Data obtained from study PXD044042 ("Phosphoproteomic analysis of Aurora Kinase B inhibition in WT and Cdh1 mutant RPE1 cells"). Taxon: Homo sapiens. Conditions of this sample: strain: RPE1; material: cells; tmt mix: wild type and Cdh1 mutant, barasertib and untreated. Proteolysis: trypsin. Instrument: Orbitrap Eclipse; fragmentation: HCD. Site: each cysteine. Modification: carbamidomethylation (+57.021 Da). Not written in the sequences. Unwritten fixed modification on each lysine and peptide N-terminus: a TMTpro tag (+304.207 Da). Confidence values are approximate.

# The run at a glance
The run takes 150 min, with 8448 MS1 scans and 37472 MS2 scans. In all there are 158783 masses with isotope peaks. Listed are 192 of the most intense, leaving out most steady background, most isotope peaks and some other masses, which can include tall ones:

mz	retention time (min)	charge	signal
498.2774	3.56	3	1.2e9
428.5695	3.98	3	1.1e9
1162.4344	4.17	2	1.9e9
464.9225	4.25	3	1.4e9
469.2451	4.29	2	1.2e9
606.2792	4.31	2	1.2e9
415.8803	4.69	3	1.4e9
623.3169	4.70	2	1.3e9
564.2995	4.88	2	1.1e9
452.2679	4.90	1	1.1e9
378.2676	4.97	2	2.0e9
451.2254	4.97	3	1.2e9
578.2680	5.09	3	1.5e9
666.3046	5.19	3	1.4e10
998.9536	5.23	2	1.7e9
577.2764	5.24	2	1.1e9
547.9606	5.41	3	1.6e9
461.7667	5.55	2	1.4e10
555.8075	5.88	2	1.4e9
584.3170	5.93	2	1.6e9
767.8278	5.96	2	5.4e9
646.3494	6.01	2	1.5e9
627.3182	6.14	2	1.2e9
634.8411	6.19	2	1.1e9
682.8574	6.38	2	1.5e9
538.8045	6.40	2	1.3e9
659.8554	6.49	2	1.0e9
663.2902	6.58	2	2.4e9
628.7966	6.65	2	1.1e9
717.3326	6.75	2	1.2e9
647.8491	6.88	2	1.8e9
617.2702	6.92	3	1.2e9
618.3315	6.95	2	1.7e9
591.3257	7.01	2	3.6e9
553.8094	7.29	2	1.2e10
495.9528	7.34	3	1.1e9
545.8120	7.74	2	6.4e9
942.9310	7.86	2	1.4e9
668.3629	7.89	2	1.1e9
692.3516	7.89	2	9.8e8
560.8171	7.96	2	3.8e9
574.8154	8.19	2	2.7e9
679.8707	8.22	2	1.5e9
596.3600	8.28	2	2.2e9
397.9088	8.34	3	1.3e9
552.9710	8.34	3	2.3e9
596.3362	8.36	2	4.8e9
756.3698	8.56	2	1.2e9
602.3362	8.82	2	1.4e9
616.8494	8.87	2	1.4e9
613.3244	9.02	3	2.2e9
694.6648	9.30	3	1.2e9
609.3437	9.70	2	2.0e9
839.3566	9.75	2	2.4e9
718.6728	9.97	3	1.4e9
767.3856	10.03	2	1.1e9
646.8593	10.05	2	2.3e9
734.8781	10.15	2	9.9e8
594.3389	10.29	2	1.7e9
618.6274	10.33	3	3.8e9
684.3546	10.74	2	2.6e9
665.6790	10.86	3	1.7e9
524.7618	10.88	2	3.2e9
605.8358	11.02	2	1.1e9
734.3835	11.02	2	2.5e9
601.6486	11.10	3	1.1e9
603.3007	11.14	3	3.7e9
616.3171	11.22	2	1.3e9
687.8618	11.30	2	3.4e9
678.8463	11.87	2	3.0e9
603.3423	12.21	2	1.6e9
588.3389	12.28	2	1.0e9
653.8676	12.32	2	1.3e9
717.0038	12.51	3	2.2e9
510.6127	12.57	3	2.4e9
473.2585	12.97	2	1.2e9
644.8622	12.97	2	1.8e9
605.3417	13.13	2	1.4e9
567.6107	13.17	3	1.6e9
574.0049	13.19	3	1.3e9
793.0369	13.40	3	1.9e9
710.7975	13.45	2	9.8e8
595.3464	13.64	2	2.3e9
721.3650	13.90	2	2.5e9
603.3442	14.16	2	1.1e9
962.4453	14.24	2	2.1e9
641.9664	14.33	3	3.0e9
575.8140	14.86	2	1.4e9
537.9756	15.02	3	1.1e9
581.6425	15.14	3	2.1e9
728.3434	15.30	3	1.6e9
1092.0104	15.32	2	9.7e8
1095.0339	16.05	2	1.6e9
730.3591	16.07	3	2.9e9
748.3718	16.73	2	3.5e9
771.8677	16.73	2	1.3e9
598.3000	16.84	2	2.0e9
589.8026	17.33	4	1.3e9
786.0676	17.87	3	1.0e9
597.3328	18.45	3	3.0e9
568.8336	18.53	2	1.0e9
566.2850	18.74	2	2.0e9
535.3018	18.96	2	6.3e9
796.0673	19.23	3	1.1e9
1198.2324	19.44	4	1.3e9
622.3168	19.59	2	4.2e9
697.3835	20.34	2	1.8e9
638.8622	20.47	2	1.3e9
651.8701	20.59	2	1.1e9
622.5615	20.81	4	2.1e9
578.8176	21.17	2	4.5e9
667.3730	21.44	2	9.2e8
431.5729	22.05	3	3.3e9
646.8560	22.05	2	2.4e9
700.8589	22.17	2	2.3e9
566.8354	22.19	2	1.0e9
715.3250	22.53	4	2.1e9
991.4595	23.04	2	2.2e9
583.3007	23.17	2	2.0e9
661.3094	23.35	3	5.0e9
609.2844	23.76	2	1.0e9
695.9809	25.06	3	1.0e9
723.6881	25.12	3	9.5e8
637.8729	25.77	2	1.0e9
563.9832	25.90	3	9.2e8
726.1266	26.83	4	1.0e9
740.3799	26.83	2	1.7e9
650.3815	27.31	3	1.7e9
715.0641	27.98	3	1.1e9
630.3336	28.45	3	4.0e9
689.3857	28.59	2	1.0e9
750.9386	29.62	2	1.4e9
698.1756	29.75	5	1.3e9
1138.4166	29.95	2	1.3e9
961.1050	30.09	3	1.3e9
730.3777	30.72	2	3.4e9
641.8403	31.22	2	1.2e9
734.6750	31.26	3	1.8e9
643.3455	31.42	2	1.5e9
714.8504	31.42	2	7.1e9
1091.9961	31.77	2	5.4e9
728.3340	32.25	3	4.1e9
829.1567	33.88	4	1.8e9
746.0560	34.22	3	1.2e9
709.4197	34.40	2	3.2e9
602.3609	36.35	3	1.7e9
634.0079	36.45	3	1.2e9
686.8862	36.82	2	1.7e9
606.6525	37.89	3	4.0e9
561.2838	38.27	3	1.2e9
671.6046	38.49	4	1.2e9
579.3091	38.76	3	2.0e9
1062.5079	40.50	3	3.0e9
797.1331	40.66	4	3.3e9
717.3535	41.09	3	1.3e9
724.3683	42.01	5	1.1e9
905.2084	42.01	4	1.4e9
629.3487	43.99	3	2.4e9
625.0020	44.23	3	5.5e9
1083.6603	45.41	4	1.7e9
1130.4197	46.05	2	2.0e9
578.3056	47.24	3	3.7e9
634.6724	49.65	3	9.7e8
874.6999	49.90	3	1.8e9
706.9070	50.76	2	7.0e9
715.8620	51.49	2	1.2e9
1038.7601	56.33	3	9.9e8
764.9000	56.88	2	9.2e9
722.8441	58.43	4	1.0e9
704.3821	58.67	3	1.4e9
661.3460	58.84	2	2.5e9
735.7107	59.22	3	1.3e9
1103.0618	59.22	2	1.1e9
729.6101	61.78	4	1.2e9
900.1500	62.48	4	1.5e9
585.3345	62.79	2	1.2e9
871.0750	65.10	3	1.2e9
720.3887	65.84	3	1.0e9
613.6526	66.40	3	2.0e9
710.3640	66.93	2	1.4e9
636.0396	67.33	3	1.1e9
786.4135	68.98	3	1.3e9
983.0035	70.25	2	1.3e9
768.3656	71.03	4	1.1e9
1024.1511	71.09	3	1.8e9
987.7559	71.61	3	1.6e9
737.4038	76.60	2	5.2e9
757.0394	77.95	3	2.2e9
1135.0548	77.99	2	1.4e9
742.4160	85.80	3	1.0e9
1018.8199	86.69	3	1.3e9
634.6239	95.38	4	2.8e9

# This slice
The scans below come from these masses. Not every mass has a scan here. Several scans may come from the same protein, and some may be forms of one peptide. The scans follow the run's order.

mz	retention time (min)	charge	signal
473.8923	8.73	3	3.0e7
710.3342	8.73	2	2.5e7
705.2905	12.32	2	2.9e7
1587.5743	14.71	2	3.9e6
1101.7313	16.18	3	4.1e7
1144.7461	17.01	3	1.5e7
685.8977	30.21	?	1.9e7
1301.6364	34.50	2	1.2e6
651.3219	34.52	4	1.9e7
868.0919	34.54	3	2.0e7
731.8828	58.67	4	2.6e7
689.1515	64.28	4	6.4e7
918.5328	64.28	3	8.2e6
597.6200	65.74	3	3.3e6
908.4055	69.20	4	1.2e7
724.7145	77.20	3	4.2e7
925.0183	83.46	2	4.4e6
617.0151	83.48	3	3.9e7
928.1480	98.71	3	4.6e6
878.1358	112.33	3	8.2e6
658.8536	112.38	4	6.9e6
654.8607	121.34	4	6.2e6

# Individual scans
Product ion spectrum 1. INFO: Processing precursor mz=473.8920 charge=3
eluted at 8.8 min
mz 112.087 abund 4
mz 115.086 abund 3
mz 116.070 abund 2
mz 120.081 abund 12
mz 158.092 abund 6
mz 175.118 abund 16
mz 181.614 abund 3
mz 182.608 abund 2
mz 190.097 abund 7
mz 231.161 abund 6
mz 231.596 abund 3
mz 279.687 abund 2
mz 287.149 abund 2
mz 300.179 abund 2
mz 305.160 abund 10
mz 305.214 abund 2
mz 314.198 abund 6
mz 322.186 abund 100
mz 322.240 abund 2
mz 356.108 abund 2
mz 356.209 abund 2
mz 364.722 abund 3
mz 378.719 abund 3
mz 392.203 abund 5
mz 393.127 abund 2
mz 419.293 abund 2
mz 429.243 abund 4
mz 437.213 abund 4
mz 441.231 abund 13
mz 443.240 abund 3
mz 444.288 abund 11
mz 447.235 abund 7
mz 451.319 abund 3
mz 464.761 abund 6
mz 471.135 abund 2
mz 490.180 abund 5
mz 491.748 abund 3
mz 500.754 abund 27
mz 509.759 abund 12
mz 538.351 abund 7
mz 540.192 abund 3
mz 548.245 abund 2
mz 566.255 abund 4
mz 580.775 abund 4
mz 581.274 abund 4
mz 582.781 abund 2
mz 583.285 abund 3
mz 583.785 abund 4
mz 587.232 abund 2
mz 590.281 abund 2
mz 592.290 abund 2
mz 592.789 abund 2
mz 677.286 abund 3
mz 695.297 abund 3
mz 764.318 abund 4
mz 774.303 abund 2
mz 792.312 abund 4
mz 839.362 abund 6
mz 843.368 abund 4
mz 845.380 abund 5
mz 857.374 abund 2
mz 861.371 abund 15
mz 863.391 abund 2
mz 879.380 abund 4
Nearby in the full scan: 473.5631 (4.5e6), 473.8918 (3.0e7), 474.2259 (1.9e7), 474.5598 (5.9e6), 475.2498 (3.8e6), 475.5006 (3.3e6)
Call: RPS(+79.97)EEDFR [99%]
From: RNA-binding protein 12B (RBM12B, Q8IXT5)
Assigned peaks: imm(R-NH3) (112.09), imm(F) (120.08), y1-NH3 (158.09), y1 (175.12), b1²⁺ (231.16), b2²⁺ (279.69), y2-NH3 (305.16), intact tag (305.21), b3-H3PO4²⁺ (314.20), y2 (322.19), b4-H3PO4²⁺ (378.72), y3 (437.21), parent-H3PO4³⁺ (441.23), b5-H3PO4²⁺ (443.24), b6-H3PO4²⁺ (500.75), y4-H2O (548.25), y4 (566.26), y5-H2O (677.29), y5 (695.30), y6-H3PO4 (764.32), y7-H3PO4 (861.37)

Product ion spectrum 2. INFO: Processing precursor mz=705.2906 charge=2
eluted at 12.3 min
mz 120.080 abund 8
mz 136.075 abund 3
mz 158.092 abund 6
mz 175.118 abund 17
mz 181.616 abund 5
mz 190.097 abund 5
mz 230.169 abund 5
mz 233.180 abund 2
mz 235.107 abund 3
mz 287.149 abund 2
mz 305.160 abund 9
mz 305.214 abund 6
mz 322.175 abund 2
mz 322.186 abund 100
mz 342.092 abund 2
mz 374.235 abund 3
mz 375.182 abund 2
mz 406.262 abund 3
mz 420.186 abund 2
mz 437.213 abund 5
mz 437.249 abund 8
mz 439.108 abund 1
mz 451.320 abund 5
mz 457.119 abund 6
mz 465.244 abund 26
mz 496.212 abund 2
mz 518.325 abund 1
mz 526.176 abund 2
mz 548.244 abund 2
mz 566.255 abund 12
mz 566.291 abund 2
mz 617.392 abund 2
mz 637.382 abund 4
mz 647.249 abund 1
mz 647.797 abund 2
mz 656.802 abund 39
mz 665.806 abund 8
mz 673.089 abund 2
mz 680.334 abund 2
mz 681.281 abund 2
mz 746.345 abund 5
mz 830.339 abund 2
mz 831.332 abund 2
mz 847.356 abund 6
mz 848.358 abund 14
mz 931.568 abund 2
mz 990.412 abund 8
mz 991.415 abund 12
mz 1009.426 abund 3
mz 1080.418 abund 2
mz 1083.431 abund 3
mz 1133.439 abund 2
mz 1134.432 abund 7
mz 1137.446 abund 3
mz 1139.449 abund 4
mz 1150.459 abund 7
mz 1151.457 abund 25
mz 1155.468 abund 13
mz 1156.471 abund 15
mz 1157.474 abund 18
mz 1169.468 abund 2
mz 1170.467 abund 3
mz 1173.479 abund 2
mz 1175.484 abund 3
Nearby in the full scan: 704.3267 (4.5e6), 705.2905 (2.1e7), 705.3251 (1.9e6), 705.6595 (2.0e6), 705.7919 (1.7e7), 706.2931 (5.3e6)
Call: CPS(+79.97)DEDFR [99%]
From: RNA-binding protein 12B (RBM12B, Q8IXT5)
Assigned peaks: imm(F) (120.08), y1-NH3 (158.09), y1 (175.12), y2-NH3 (305.16), intact tag (305.21), y2 (322.19), y3-NH3 (420.19), y3 (437.21), a1 (437.25), b1 (465.24), y4-H2O (548.24), y4 (566.26), y5 (681.28), b4-H3PO4 (746.35), y7-H3PO4 (847.36), b6-H3PO4 (990.41)

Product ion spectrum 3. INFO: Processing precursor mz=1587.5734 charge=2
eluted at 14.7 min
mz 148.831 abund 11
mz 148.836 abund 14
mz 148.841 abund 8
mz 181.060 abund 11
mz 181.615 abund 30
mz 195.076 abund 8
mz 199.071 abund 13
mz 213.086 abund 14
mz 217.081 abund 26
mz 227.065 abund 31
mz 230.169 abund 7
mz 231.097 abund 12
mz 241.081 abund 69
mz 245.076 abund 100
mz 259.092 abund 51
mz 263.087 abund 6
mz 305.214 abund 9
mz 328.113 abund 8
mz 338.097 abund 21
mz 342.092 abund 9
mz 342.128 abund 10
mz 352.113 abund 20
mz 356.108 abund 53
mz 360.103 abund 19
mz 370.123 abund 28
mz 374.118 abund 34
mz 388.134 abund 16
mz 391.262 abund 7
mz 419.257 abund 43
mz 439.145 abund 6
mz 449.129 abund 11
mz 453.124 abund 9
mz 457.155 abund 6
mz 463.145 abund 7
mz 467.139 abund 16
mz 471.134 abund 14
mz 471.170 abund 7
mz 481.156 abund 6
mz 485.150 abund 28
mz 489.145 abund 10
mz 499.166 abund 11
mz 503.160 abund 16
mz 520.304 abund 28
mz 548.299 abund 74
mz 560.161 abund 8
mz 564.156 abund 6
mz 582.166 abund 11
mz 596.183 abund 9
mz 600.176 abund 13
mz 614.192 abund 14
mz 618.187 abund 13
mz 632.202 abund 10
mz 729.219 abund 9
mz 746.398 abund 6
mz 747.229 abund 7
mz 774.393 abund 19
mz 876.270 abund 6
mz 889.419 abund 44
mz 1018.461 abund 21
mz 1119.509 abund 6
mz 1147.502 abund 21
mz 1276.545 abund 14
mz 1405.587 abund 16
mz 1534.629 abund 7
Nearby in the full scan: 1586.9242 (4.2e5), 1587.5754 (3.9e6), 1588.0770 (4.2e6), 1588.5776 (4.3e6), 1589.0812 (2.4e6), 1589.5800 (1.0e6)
Call: NEPEDEEEEEEEEDEDEEEEDED [90%]
From: High mobility group protein B2 (HMGB2, P26583)
Assigned peaks: y2-H2O (245.08), y2 (263.09), intact tag (305.21), internal-PED (342.13), internal-EDE-H2O (356.11), y3-H2O (360.10), internal-EEE-H2O (370.12), internal-EDE (374.12), internal-EEE (388.13), a1 (391.26), b1 (419.26), internal-EPED (471.17), y4-H2O (489.15), internal-EDEE (503.16), a2 (520.30), b2 (548.30), y5-H2O (618.19), a4 (746.40), y6-H2O (747.23), b4 (774.39), y7-H2O (876.27), b5 (889.42), b6 (1018.46), a7 (1119.51), b7 (1147.50), b8 (1276.55), b9 (1405.59), b10 (1534.63)

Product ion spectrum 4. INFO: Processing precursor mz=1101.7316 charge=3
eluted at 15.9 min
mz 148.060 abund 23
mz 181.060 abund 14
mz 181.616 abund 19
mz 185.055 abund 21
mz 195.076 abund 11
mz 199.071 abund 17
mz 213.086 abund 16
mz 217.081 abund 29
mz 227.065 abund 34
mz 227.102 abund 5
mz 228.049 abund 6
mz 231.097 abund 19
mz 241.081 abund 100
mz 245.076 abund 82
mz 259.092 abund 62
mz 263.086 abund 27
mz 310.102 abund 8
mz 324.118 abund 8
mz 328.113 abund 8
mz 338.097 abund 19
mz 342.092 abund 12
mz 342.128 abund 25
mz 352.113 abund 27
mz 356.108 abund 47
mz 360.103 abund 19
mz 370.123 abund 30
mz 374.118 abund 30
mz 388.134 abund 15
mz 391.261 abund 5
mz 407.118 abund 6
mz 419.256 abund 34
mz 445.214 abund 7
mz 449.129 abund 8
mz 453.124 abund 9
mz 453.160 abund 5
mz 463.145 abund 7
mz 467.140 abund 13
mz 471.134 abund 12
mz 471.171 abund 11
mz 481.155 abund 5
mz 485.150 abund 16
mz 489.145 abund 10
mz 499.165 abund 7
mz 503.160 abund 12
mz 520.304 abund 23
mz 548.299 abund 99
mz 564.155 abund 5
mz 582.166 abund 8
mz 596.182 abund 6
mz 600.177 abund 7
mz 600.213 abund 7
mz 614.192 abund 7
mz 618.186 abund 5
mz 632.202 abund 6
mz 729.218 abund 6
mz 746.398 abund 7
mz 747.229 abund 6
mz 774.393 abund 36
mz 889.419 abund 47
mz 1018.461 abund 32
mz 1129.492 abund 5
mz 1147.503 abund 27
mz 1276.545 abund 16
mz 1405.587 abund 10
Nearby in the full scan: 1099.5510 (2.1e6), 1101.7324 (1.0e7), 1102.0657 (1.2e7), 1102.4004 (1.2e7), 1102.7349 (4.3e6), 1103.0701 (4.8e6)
Compared with scan 3, the neutral mass is about 129.04 Da heavier. Recurring here: scan 3's b1, b2, b4, b5, b6, b7, b8 and b9.
Call: NEPEDEEEEEEEEDEDEEEEDEDE [90%]
From: High mobility group protein B2 (HMGB2, P26583)
Assigned peaks: y1 (148.06), internal-EP (227.10), internal-EE-CO (231.10), internal-EE-H2O (241.08), y2-H2O (245.08), internal-EE (259.09), y2 (263.09), internal-PED-H2O (324.12), internal-DED-H2O (342.09), internal-PED (342.13), internal-DED (360.10), internal-EEE-H2O (370.12), y3-H2O (374.12), internal-EEE (388.13), a1 (391.26), b1 (419.26), internal-EPED (471.17), y4-H2O (489.15), internal-EDEE (503.16), a2 (520.30), b2 (548.30), internal-PEDEE (600.21), y5-H2O (618.19), a4 (746.40), y6-H2O (747.23), b4 (774.39), b5 (889.42), b6 (1018.46), b7-H2O (1129.49), b7 (1147.50), b8 (1276.55), b9 (1405.59)

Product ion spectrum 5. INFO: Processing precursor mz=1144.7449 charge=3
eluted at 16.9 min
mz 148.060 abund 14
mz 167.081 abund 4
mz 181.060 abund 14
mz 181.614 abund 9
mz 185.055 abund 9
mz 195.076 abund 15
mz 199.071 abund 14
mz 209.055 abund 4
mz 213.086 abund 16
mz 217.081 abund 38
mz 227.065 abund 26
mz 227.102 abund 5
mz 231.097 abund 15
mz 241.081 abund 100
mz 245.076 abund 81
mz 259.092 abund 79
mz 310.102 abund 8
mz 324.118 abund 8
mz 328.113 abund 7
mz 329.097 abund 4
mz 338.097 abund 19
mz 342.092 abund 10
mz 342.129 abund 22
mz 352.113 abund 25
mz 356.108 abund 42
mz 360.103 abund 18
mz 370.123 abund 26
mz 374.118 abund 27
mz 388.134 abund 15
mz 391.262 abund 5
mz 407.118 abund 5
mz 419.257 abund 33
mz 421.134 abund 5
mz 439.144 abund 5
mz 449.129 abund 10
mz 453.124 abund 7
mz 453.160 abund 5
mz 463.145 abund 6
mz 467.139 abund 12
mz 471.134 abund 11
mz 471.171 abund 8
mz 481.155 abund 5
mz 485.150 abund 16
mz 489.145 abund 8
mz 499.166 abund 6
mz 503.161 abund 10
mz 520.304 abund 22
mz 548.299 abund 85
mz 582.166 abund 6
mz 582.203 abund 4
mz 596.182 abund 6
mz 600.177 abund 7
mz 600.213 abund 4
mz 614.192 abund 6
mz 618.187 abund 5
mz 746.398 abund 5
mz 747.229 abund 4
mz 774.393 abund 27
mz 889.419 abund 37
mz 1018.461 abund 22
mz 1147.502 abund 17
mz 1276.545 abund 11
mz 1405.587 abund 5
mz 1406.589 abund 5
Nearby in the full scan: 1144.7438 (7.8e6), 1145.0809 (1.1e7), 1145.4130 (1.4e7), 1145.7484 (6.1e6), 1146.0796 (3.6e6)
Relative to scan 4, this peptide measures about 129.04 Da heavier. Shared peaks include scan 4's b2, b4, b5, b6, b7, b8, b9 and y1.
Call: NEPEDEEEEEEEEDEDEEEEDEDEE [90%]
From: High mobility group protein B2 (HMGB2, P26583)
Assigned peaks: y1 (148.06), y2-H2O (259.09), internal-PED-H2O (324.12), internal-DED-H2O (342.09), internal-PED (342.13), internal-DED (360.10), internal-EEE-H2O (370.12), y3-H2O (374.12), internal-EEE (388.13), a1 (391.26), b1 (419.26), internal-EPED (471.17), internal-EDED (489.15), y4-H2O (503.16), a2 (520.30), b2 (548.30), internal-PEDEE (600.21), y5-H2O (618.19), a4 (746.40), y6-H2O (747.23), b4 (774.39), b5 (889.42), b6 (1018.46), b7 (1147.50), b8 (1276.55), b9 (1405.59), b9+i (1406.59)

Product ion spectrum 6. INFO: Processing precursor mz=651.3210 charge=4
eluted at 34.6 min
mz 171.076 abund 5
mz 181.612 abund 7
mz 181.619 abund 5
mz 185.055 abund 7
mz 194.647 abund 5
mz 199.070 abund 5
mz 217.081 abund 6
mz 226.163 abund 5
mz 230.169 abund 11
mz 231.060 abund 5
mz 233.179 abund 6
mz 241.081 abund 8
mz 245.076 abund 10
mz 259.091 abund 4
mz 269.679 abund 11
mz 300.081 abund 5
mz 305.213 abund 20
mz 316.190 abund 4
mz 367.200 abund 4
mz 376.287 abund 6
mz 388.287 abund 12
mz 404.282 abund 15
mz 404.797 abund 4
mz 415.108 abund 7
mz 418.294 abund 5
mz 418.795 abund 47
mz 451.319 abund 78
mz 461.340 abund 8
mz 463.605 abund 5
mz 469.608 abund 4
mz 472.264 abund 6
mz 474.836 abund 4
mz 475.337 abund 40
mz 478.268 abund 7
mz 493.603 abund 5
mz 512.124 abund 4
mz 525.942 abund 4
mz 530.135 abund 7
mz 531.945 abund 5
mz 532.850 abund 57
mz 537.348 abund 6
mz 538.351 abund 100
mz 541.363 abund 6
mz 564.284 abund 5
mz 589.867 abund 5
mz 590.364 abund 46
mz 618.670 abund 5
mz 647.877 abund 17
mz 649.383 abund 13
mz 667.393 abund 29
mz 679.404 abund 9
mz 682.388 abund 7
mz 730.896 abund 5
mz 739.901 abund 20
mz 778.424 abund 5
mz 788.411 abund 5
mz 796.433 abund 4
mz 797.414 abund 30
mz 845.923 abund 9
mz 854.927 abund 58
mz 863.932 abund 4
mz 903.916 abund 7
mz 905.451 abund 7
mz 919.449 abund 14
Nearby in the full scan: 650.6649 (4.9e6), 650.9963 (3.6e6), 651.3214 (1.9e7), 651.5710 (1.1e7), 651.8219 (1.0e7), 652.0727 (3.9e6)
Call: VKLDDDS(+79.97)DDDEESK [99%]
From: Splicing factor, suppressor of white-apricot homolog (SFSWAP, Q12872)
Assigned peaks: internal-ES-H2O (199.07), internal-ES (217.08), y1²⁺ (226.16), internal-DD (231.06), internal-EE-H2O (241.08), internal-DE (245.08), internal-EE (259.09), y2²⁺ (269.68), intact tag (305.21), a1 (376.29), b1 (404.28), b2²⁺ (418.80), y1 (451.32), b3²⁺ (475.34), b4²⁺ (532.85), y2 (538.35), b5²⁺ (590.36), b6²⁺ (647.88), y3-H2O (649.38), y3 (667.39), b7-H3PO4²⁺ (682.39), b8-H3PO4²⁺ (739.90), y4-H2O (778.42), y4 (796.43), b9-H3PO4²⁺ (797.41), b10-H3PO4²⁺ (854.93), b10²⁺ (903.92), b11-H3PO4²⁺ (919.45)

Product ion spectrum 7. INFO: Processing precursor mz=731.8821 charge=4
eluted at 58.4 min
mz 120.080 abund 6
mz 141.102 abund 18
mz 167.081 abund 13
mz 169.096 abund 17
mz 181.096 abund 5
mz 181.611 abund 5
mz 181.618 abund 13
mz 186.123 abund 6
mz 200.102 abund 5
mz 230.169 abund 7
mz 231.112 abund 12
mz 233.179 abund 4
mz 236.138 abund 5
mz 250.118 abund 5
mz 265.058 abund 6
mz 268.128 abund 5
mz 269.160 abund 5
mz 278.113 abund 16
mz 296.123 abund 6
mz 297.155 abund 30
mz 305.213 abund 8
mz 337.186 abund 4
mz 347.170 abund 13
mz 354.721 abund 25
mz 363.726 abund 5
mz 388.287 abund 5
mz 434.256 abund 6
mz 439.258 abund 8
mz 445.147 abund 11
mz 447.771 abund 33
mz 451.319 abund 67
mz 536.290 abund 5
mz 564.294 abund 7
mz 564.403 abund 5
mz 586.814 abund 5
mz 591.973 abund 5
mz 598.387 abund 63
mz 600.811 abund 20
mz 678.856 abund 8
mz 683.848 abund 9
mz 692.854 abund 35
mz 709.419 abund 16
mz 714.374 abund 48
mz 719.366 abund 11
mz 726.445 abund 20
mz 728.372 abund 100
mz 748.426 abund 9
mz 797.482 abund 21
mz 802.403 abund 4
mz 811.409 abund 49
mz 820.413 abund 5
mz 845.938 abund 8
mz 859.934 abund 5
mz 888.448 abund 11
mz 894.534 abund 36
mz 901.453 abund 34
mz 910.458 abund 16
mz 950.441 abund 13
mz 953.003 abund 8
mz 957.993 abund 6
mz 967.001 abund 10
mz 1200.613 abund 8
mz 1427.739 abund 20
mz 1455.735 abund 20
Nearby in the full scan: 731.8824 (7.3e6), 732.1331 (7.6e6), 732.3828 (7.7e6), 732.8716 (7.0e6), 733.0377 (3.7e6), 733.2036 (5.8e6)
Call: EASRPPEEPSAPS(+79.97)PTLPAQFK [95%]
From: Negative elongation factor A (NELFA, Q9H3P2)
Assigned peaks: imm(F) (120.08), internal-AP-CO (141.10), internal-AP (169.10), internal-AQ (200.10), internal-PS(+79.97) (265.06), internal-PAQ (297.16), intact tag (305.21), internal-AQF (347.17), y3²⁺ (363.73), b1 (434.26), y5-NH3²⁺ (439.26), y5²⁺ (447.77), y1 (451.32), b7²⁺ (536.29), y2 (598.39), b8²⁺ (600.81), b10-H2O²⁺ (683.85), b10²⁺ (692.85), y3-NH3 (709.42), b11-H2O²⁺ (719.37), y3 (726.45), b11²⁺ (728.37), b4 (748.43), y4 (797.48), b13-H3PO4²⁺ (811.41), b14-H3PO4²⁺ (859.93), y5 (894.53), b15-H3PO4²⁺ (910.46), b15-H2O²⁺ (950.44), b16-H3PO4²⁺ (967.00), b8 (1200.61), a11 (1427.74), b11 (1455.74)

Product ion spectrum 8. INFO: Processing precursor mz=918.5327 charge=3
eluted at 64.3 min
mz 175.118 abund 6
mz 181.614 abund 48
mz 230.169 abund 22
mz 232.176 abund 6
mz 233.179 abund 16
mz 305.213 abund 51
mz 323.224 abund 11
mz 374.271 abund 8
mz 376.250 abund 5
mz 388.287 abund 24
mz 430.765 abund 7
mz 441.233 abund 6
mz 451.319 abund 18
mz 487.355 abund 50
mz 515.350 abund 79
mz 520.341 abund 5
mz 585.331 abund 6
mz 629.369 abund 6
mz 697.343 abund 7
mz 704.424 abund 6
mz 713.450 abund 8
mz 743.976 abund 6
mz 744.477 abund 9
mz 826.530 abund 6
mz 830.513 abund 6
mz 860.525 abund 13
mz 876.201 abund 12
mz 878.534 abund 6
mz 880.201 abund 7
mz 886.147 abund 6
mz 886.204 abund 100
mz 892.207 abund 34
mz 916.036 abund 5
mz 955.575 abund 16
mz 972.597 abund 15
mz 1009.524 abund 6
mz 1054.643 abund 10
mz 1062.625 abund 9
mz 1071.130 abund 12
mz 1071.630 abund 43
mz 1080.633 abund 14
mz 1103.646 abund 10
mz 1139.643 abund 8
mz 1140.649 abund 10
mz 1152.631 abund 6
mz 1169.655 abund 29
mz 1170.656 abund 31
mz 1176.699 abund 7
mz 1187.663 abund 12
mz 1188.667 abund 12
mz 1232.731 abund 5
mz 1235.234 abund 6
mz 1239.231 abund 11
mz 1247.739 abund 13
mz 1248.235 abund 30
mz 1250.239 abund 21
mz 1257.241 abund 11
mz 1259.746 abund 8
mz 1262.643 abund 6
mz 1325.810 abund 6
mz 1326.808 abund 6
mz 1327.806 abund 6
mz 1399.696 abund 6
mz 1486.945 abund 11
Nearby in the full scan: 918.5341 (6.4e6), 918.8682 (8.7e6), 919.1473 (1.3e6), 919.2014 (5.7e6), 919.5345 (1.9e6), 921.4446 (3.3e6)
Call: PLPTLEVKPPDRPSS(+79.97)K [85%]; else PLPTLEVKPPDRPS(+79.97)SK [15%]
The doubt is over which residue is modified.
From: Splicing factor, suppressor of white-apricot homolog (SFSWAP, Q12872)
Assigned peaks, taking the likeliest candidate: intact tag (305.21), a1 (374.27), y5-H3PO4²⁺ (430.77), internal-PTLE (441.23), y1 (451.32), a2 (487.36), b2 (515.35), y2-H3PO4 (520.34), y8-H3PO4²⁺ (585.33), y4-H3PO4 (704.42), b4 (713.45), b8²⁺ (743.98), b8²⁺+i (744.48), b5 (826.53), y5-H3PO4 (860.53), b6 (955.58), internal-PTLEVK (972.60), b7 (1054.64), y14-H3PO4²⁺ (1071.13), y8-H3PO4 (1169.66), y8-H3PO4+i (1170.66), b8 (1486.95)

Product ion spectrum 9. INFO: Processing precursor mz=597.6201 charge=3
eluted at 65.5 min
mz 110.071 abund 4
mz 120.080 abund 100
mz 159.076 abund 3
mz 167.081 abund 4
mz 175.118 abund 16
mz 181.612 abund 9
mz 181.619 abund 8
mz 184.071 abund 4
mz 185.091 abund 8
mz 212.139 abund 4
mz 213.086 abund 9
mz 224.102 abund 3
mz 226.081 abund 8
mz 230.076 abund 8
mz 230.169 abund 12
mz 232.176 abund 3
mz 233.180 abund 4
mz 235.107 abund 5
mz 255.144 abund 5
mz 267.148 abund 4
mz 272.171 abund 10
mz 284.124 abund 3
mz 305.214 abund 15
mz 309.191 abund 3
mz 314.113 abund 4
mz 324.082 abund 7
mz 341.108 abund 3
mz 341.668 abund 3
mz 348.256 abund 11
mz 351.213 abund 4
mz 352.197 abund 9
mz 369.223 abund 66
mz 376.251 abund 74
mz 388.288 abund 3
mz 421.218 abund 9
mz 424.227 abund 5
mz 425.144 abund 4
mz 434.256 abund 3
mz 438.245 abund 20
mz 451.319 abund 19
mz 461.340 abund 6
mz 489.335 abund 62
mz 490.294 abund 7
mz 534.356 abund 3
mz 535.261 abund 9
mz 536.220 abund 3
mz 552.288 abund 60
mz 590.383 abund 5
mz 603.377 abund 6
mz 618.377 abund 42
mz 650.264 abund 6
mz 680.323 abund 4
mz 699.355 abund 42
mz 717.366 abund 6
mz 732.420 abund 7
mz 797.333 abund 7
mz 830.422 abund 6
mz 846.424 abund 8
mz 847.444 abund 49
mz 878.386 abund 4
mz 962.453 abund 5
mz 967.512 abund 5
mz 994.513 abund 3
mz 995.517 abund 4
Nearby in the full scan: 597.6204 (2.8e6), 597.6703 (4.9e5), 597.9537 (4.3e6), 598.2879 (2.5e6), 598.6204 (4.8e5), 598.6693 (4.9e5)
Call: ALENDFFNS(+79.97)PPR [99%]
From: RNA polymerase I-specific transcription initiation factor RRN3 (RRN3, Q9NYV6) (or a close relative)
Assigned peaks: imm(F) (120.08), y1 (175.12), internal-ND (230.08), y2-NH3 (255.14), y2 (272.17), intact tag (305.21), a1 (348.26), y3-H2O (351.21), y3-NH3 (352.20), y3 (369.22), b1 (376.25), y4-H3PO4 (438.25), a2 (461.34), b2 (489.34), y4 (536.22), y5-H3PO4 (552.29), a3 (590.38), b3 (618.38), y5 (650.26), y6-H3PO4 (699.36), b4 (732.42), y6 (797.33), b5-NH3 (830.42), y7-H3PO4 (846.42), b5 (847.44), b6 (994.51), b6+i (995.52)

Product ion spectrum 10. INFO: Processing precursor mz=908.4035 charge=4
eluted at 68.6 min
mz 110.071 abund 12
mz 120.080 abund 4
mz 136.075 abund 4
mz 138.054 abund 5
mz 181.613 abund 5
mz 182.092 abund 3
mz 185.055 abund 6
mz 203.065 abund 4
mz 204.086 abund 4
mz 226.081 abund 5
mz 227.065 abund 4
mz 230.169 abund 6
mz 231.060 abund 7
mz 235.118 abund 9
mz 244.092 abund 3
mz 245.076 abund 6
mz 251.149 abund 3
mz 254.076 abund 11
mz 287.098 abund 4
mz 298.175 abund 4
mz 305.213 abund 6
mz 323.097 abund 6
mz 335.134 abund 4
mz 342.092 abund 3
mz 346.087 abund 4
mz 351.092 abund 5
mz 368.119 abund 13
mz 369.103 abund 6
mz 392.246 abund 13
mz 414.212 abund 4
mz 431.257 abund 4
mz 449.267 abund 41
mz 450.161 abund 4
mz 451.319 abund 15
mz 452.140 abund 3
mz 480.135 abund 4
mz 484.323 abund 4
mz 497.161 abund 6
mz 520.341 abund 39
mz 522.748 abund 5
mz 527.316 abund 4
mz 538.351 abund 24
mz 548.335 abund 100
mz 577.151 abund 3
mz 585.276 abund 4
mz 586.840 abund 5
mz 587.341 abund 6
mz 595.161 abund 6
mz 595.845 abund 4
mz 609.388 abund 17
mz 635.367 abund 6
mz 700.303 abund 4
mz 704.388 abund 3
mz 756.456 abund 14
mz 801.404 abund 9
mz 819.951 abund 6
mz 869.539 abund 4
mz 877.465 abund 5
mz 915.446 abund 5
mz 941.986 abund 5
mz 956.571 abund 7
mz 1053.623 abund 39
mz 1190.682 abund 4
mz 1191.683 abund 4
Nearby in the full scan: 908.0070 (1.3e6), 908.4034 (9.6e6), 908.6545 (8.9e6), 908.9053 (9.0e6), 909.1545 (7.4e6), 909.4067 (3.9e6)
Call: SGVSS(+79.97)DNEDDDDEEDGNYLHPSLFASK [90%]; else SGVSSDNEDDDDEEDGNY(+79.97)LHPSLFASK [5%]
The doubt is over which residue is modified.
From: Splicing factor, suppressor of white-apricot homolog (SFSWAP, Q12872)
Assigned peaks, taking the likeliest candidate: imm(H) (110.07), imm(F) (120.08), imm(Y) (136.08), internal-DD-CO (203.07), internal-NE-H2O (226.08), internal-ED-H2O (227.07), internal-DD (231.06), internal-HP (235.12), internal-NE (244.09), internal-ED (245.08), internal-LH (251.15), internal-DGN (287.10), internal-PSL (298.18), intact tag (305.21), internal-GNY (335.13), internal-DDD (346.09), b1 (392.25), internal-YLH (414.21), b2-H2O (431.26), b2 (449.27), internal-DGNY (450.16), y1 (451.32), a3 (520.34), y7²⁺ (527.32), y2 (538.35), b3 (548.34), y8-H2O²⁺ (586.84), y8-H2O²⁺+i (587.34), y8²⁺ (595.85), y3 (609.39), b4 (635.37), b5-H3PO4 (704.39), y4 (756.46), y5 (869.54), y6 (956.57), y7 (1053.62), y8 (1190.68), y8+i (1191.68)

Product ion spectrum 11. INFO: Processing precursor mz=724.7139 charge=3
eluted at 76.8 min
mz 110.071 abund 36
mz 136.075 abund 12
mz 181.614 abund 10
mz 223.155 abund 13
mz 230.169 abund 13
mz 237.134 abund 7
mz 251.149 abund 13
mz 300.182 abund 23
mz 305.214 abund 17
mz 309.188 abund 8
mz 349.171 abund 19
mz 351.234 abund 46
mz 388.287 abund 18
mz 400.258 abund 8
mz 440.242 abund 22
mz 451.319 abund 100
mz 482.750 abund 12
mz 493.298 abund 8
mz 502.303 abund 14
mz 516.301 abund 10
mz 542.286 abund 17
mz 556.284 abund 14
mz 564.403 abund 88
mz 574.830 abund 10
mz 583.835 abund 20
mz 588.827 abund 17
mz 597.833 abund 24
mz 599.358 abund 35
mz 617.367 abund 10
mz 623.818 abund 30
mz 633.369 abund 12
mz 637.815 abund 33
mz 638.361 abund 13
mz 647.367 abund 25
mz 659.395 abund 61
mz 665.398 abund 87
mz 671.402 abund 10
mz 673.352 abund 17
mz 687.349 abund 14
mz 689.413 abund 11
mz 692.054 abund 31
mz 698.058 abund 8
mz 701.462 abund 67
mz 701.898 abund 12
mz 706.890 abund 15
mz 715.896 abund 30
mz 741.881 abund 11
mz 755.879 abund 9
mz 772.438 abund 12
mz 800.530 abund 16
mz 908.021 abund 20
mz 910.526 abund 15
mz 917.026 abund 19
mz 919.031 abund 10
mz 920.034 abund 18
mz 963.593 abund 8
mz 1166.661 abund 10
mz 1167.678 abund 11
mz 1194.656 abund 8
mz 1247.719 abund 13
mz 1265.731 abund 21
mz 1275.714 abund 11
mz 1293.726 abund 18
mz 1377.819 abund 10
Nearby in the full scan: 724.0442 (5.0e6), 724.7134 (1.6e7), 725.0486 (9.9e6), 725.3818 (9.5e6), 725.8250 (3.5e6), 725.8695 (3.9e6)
Call: S(+79.97)RS(+79.97)PLGFYVHLK [99%]
From: RNA-binding protein 12B (RBM12B, Q8IXT5)
Assigned peaks: imm(H) (110.07), imm(Y) (136.08), intact tag (305.21), b3-H3PO4²⁺ (349.17), y3²⁺ (351.23), y1 (451.32), b6-H3PO4²⁺ (482.75), b7-H3PO4²⁺ (556.28), y2 (564.40), b8-H3PO4²⁺ (637.82), b9-H3PO4²⁺ (687.35), y9²⁺ (689.41), parent-H3PO4³⁺ (692.05), y3 (701.46), b10-H3PO4²⁺ (755.88), y4 (800.53), y5 (963.59), y7 (1167.68), y9 (1377.82)

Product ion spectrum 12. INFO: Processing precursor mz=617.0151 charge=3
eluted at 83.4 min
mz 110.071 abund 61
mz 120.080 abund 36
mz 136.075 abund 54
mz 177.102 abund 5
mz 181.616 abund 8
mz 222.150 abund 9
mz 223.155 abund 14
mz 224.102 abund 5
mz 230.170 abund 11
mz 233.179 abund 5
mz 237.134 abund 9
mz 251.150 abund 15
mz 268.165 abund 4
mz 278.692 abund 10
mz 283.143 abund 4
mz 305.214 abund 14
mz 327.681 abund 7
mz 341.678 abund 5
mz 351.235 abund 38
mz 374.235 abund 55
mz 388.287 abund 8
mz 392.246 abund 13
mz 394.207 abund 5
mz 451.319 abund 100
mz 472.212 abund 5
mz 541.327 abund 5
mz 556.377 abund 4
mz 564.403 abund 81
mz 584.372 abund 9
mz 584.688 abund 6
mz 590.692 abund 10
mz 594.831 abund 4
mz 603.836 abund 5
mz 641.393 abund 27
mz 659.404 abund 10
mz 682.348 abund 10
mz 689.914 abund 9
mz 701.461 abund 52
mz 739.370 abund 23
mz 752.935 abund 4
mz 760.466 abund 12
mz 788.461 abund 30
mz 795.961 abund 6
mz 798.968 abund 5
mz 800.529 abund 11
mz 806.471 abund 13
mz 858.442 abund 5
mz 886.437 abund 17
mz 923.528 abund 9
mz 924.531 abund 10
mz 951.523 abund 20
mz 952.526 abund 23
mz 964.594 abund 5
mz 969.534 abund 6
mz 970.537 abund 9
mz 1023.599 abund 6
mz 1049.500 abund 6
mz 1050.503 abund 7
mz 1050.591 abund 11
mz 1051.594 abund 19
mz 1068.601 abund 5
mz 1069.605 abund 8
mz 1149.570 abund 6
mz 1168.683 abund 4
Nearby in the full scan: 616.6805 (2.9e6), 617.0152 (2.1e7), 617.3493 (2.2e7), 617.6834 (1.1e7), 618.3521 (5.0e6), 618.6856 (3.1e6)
Compared with scan 11, the neutral mass is about 323.10 Da lighter. Recurring here: that scan's y1, y2, y3, y3²⁺ and y4.
Call: S(+79.97)PLGFYVHLK [99%]
From: RNA-binding protein 12B (RBM12B, Q8IXT5)
Assigned peaks: imm(H) (110.07), imm(F) (120.08), imm(Y) (136.08), internal-HL-CO (223.16), internal-VH (237.13), internal-HL (251.15), internal-PLG (268.17), intact tag (305.21), y3²⁺ (351.24), y1 (451.32), b1 (472.21), y2 (564.40), b3-H3PO4 (584.37), b4-H3PO4 (641.39), b3 (682.35), y3 (701.46), b4 (739.37), b5-H3PO4 (788.46), y4 (800.53), a5 (858.44), b5 (886.44), b6-H3PO4 (951.52), b6-H3PO4+i (952.53), b6 (1049.50), b6+i (1050.50), b7-H3PO4 (1050.59)

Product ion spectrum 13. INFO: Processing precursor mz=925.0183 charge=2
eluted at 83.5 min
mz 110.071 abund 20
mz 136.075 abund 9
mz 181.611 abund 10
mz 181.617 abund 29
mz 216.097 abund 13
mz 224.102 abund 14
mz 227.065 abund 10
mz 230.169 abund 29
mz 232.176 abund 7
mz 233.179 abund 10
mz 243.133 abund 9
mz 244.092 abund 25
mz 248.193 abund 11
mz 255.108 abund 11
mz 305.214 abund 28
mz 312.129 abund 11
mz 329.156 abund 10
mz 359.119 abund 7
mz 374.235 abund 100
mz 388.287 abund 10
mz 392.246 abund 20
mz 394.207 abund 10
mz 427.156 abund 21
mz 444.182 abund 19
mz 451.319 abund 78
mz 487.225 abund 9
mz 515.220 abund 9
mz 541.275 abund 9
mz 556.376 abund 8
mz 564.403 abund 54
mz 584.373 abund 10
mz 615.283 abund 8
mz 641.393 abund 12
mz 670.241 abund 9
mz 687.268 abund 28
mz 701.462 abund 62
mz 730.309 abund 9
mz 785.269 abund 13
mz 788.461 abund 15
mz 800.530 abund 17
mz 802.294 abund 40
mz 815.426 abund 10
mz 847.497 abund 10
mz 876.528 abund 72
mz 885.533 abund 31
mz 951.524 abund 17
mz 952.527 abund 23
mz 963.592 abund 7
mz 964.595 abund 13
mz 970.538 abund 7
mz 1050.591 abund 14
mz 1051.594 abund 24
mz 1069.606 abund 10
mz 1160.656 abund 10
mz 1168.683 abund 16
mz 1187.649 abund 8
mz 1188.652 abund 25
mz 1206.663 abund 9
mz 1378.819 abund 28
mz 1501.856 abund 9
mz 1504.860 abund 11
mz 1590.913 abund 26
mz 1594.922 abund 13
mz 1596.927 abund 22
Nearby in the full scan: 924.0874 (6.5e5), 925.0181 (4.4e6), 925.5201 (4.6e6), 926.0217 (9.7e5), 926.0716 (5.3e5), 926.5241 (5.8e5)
Same neutral mass as scan 12, in a different charge state and at about the same time. Shared peaks include that scan's y1, y2, y3 and y4.
Call: S(+79.97)PLGFYVHLK [99%]
From: RNA-binding protein 12B (RBM12B, Q8IXT5)
Assigned peaks: imm(H) (110.07), imm(Y) (136.08), intact tag (305.21), y1 (451.32), a2 (541.28), y2 (564.40), b3-H3PO4 (584.37), b4-H3PO4 (641.39), y3 (701.46), b5-H3PO4 (788.46), y4 (800.53), b6-H3PO4 (951.52), y5 (963.59), b7-H3PO4 (1050.59), b8-H3PO4 (1187.65)

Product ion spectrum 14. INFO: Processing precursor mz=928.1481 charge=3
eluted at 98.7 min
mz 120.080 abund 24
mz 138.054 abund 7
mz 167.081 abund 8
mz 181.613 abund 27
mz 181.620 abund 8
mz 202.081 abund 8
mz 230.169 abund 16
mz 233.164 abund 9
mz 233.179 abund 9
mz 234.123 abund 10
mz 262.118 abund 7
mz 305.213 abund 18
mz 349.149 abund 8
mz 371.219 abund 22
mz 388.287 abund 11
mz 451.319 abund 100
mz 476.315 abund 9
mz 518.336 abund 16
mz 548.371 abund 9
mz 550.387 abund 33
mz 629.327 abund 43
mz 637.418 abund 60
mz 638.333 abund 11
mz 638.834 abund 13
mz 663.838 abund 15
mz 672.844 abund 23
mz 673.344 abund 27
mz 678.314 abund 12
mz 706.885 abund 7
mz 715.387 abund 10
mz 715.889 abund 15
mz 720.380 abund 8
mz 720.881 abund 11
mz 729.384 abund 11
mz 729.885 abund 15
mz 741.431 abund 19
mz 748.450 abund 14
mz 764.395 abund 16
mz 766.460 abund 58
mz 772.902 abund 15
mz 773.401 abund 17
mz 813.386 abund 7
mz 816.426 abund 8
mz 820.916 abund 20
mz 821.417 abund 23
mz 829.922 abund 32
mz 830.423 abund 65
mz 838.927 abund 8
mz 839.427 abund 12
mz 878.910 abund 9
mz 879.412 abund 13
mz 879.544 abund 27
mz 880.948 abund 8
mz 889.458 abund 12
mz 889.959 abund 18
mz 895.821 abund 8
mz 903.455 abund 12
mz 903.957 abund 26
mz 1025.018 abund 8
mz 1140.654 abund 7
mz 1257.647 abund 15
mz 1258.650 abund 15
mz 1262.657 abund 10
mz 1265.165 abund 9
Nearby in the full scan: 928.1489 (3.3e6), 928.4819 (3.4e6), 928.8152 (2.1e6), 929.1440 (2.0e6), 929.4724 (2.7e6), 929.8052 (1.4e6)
Call: GRPGS(+79.97)GTSGVDSLSNFIESVK [85%]; else GRPGSGTS(+79.97)GVDSLSNFIESVK [10%]
The doubt is over which residue is modified.
From: RNA-binding protein 12B (RBM12B, Q8IXT5)
Assigned peaks, taking the likeliest candidate: imm(F) (120.08), internal-SN (202.08), internal-NF-CO (234.12), internal-NF (262.12), intact tag (305.21), internal-SNF (349.15), b5-H3PO4²⁺ (371.22), y1 (451.32), b2 (518.34), y2 (550.39), b11-H3PO4²⁺ (629.33), y3 (637.42), b12-H3PO4²⁺ (672.84), b12-H3PO4²⁺+i (673.34), b11²⁺ (678.31), b13-H3PO4²⁺ (729.38), b13-H3PO4²⁺+i (729.89), b5-H3PO4 (741.43), y4-H2O (748.45), y4 (766.46), b14-H3PO4²⁺ (772.90), b14-H3PO4²⁺+i (773.40), b15-H3PO4²⁺ (829.92), b15²⁺ (878.91), b15²⁺+i (879.41), y5 (879.54), b16-H3PO4²⁺ (903.46), y7 (1140.65), b11-H3PO4 (1257.65), b11-H3PO4+i (1258.65)

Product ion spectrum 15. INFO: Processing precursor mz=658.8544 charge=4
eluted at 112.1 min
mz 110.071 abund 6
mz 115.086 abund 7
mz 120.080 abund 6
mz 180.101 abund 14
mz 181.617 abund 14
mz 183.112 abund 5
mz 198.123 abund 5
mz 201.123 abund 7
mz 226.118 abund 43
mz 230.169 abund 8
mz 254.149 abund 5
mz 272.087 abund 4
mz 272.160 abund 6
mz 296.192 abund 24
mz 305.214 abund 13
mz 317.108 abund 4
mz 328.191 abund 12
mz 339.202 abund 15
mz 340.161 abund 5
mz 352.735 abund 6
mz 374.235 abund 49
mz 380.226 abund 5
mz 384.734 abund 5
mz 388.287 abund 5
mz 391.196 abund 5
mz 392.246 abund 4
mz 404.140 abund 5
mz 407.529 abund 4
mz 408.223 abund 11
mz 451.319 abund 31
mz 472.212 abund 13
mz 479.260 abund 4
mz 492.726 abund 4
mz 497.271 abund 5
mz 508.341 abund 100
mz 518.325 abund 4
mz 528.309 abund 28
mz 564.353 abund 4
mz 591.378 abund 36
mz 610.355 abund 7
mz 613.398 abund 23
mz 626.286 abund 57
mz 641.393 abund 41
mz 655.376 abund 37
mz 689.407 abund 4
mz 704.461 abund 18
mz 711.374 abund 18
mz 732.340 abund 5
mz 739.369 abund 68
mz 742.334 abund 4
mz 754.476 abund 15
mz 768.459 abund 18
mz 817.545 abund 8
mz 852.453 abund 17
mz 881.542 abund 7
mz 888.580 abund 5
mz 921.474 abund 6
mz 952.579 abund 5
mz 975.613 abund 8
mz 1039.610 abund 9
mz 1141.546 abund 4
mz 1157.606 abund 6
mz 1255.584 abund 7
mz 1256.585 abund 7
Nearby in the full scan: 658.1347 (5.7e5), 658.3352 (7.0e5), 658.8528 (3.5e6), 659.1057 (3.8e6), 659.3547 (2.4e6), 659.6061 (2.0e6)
Call: S(+79.97)PGLLSSDNPQLSALLM(+15.99)GK [99%]
From: Lysine-specific demethylase 6A (KDM6A, O15550)
Assigned peaks: internal-LS-H2O (183.11), internal-PQ-CO (198.12), internal-LS (201.12), internal-PQ (226.12), internal-LSA-H2O (254.15), internal-LSA (272.16), y3-CH4SO²⁺ (296.19), intact tag (305.21), internal-SDN (317.11), y3²⁺ (328.19), internal-PQL (339.20), internal-NPQ (340.16), y4-CH4SO²⁺ (352.74), y4²⁺ (384.73), internal-SSDN (404.14), y1 (451.32), b1 (472.21), internal-PQLSA (497.27), y2 (508.34), b3-H3PO4 (528.31), y3-CH4SO (591.38), internal-PQLSAL (610.36), b3 (626.29), b4-H3PO4 (641.39), y3 (655.38), y10²⁺ (689.41), y4-CH4SO (704.46), a4 (711.37), b4 (739.37), b5-H3PO4 (754.48), y4 (768.46), y5-CH4SO (817.55), b5 (852.45), y5 (881.54), y6-CH4SO (888.58), b6-H2O (921.47), y6 (952.58), y7-CH4SO (975.61), y7 (1039.61), b8 (1141.55), b9-H3PO4 (1157.61), b9 (1255.58), b9+i (1256.59)

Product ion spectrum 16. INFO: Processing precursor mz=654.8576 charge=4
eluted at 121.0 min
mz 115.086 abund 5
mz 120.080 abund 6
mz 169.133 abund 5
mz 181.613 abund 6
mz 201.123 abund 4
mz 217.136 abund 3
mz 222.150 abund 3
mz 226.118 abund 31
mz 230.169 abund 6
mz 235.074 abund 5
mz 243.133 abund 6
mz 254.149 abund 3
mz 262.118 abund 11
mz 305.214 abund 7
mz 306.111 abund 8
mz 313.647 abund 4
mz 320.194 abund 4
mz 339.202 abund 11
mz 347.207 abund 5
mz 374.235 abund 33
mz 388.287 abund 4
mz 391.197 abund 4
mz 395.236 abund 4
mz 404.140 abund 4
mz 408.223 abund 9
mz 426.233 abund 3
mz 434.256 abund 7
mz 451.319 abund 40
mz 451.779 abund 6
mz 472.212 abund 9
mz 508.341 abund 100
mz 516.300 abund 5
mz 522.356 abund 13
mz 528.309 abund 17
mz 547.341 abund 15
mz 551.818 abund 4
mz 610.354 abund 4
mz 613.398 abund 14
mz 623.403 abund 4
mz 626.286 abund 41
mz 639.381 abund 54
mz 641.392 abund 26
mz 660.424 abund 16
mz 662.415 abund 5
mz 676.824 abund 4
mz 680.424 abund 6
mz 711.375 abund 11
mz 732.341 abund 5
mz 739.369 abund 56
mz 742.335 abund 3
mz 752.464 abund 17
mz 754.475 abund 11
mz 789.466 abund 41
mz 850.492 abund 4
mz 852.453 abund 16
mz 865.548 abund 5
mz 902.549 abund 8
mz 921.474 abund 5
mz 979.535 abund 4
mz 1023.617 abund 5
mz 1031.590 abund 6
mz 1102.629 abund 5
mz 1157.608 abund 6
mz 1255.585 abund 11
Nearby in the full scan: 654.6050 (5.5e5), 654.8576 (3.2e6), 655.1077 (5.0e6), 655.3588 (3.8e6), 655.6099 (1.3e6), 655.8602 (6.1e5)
Against scan 15, this peptide measures about 15.99 Da lighter. Shared peaks include scan 15's b1, b3, b4, b5, b9, y1 and y2. Shifted by that mass, divided by the ion's charge: scan 15's y3 to 639.38, y3²⁺ to 320.19, y4 to 752.46, y5 to 865.55, y7 to 1023.62.
Call: S(+79.97)PGLLSSDNPQLSALLMGK [99%]
From: Lysine-specific demethylase 6A (KDM6A, O15550)
Assigned peaks: internal-LS (201.12), internal-PQ (226.12), intact tag (305.21), y3²⁺ (320.19), internal-PQL (339.20), internal-SSDN (404.14), internal-PQLS (426.23), y1 (451.32), b1 (472.21), y2 (508.34), b3-H3PO4 (528.31), internal-PQLSAL (610.35), b3 (626.29), y3 (639.38), b4-H3PO4 (641.39), a4 (711.38), b4 (739.37), y4 (752.46), b5-H3PO4 (754.48), b5 (852.45), y5 (865.55), b6-H2O (921.47), y7 (1023.62), b9-H3PO4 (1157.61), b9 (1255.59)
Probably mixed in: ELLELEALSM(+15.99)AVESTGTAK (4+), giving y2 (522.36), b2 (547.34), y3 (623.40), b3 (660.42), y4 (680.42), b4 (789.47), b5 (902.55), b6 (1031.59), b7 (1102.63)

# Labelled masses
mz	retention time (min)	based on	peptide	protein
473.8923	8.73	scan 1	RPS(+79.97)EEDFR	RBM12B
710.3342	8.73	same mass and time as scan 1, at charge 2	RPS(+79.97)EEDFR	RBM12B
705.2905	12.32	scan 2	CPS(+79.97)DEDFR	RBM12B
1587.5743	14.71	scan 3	NEPEDEEEEEEEEDEDEEEEDED	HMGB2
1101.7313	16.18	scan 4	NEPEDEEEEEEEEDEDEEEEDEDE	HMGB2
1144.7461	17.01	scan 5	NEPEDEEEEEEEEDEDEEEEDEDEE	HMGB2
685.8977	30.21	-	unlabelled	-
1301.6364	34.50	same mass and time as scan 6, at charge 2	VKLDDDS(+79.97)DDDEESK	SFSWAP
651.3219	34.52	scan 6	VKLDDDS(+79.97)DDDEESK	SFSWAP
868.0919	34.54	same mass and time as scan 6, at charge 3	VKLDDDS(+79.97)DDDEESK	SFSWAP
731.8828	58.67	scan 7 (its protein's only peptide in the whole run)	EASRPPEEPSAPS(+79.97)PTLPAQFK	NELFA (rests on one peptide)
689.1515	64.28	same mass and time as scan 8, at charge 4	PLPTLEVKPPDRPSS(+79.97)K (site uncertain)	SFSWAP
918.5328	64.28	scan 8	PLPTLEVKPPDRPSS(+79.97)K (site uncertain)	SFSWAP
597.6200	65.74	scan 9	ALENDFFNS(+79.97)PPR	RRN3 (or a close relative)
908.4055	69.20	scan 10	SGVSS(+79.97)DNEDDDDEEDGNYLHPSLFASK (site uncertain)	SFSWAP
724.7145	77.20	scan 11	S(+79.97)RS(+79.97)PLGFYVHLK	RBM12B
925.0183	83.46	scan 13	S(+79.97)PLGFYVHLK	RBM12B
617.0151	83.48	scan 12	S(+79.97)PLGFYVHLK	RBM12B
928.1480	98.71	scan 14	GRPGS(+79.97)GTSGVDSLSNFIESVK (site uncertain)	RBM12B
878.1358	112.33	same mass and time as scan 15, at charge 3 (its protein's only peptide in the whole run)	S(+79.97)PGLLSSDNPQLSALLM(+15.99)GK	KDM6A (rests on one peptide)
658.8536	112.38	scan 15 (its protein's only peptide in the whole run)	S(+79.97)PGLLSSDNPQLSALLM(+15.99)GK	KDM6A (rests on one peptide)
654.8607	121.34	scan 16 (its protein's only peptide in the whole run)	S(+79.97)PGLLSSDNPQLSALLMGK	KDM6A (rests on one peptide)

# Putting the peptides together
- Scans 1, 2, 11, 12, 13 and 14: 5 peptides of RNA-binding protein 12B (RBM12B, Q8IXT5). These scans cover residues 94-114, 278-289, 589-596 and 837-844 of its 1001 residues.
- Scans 3, 4 and 5: 3 peptides of High mobility group protein B2 (HMGB2, P26583). These scans cover residues 185-209 of its 209 residues.
- Scans 6, 8 and 10: 3 peptides of Splicing factor, suppressor of white-apricot homolog (SFSWAP, Q12872). These scans cover residues 279-305, 598-611 and 729-744 of its 951 residues.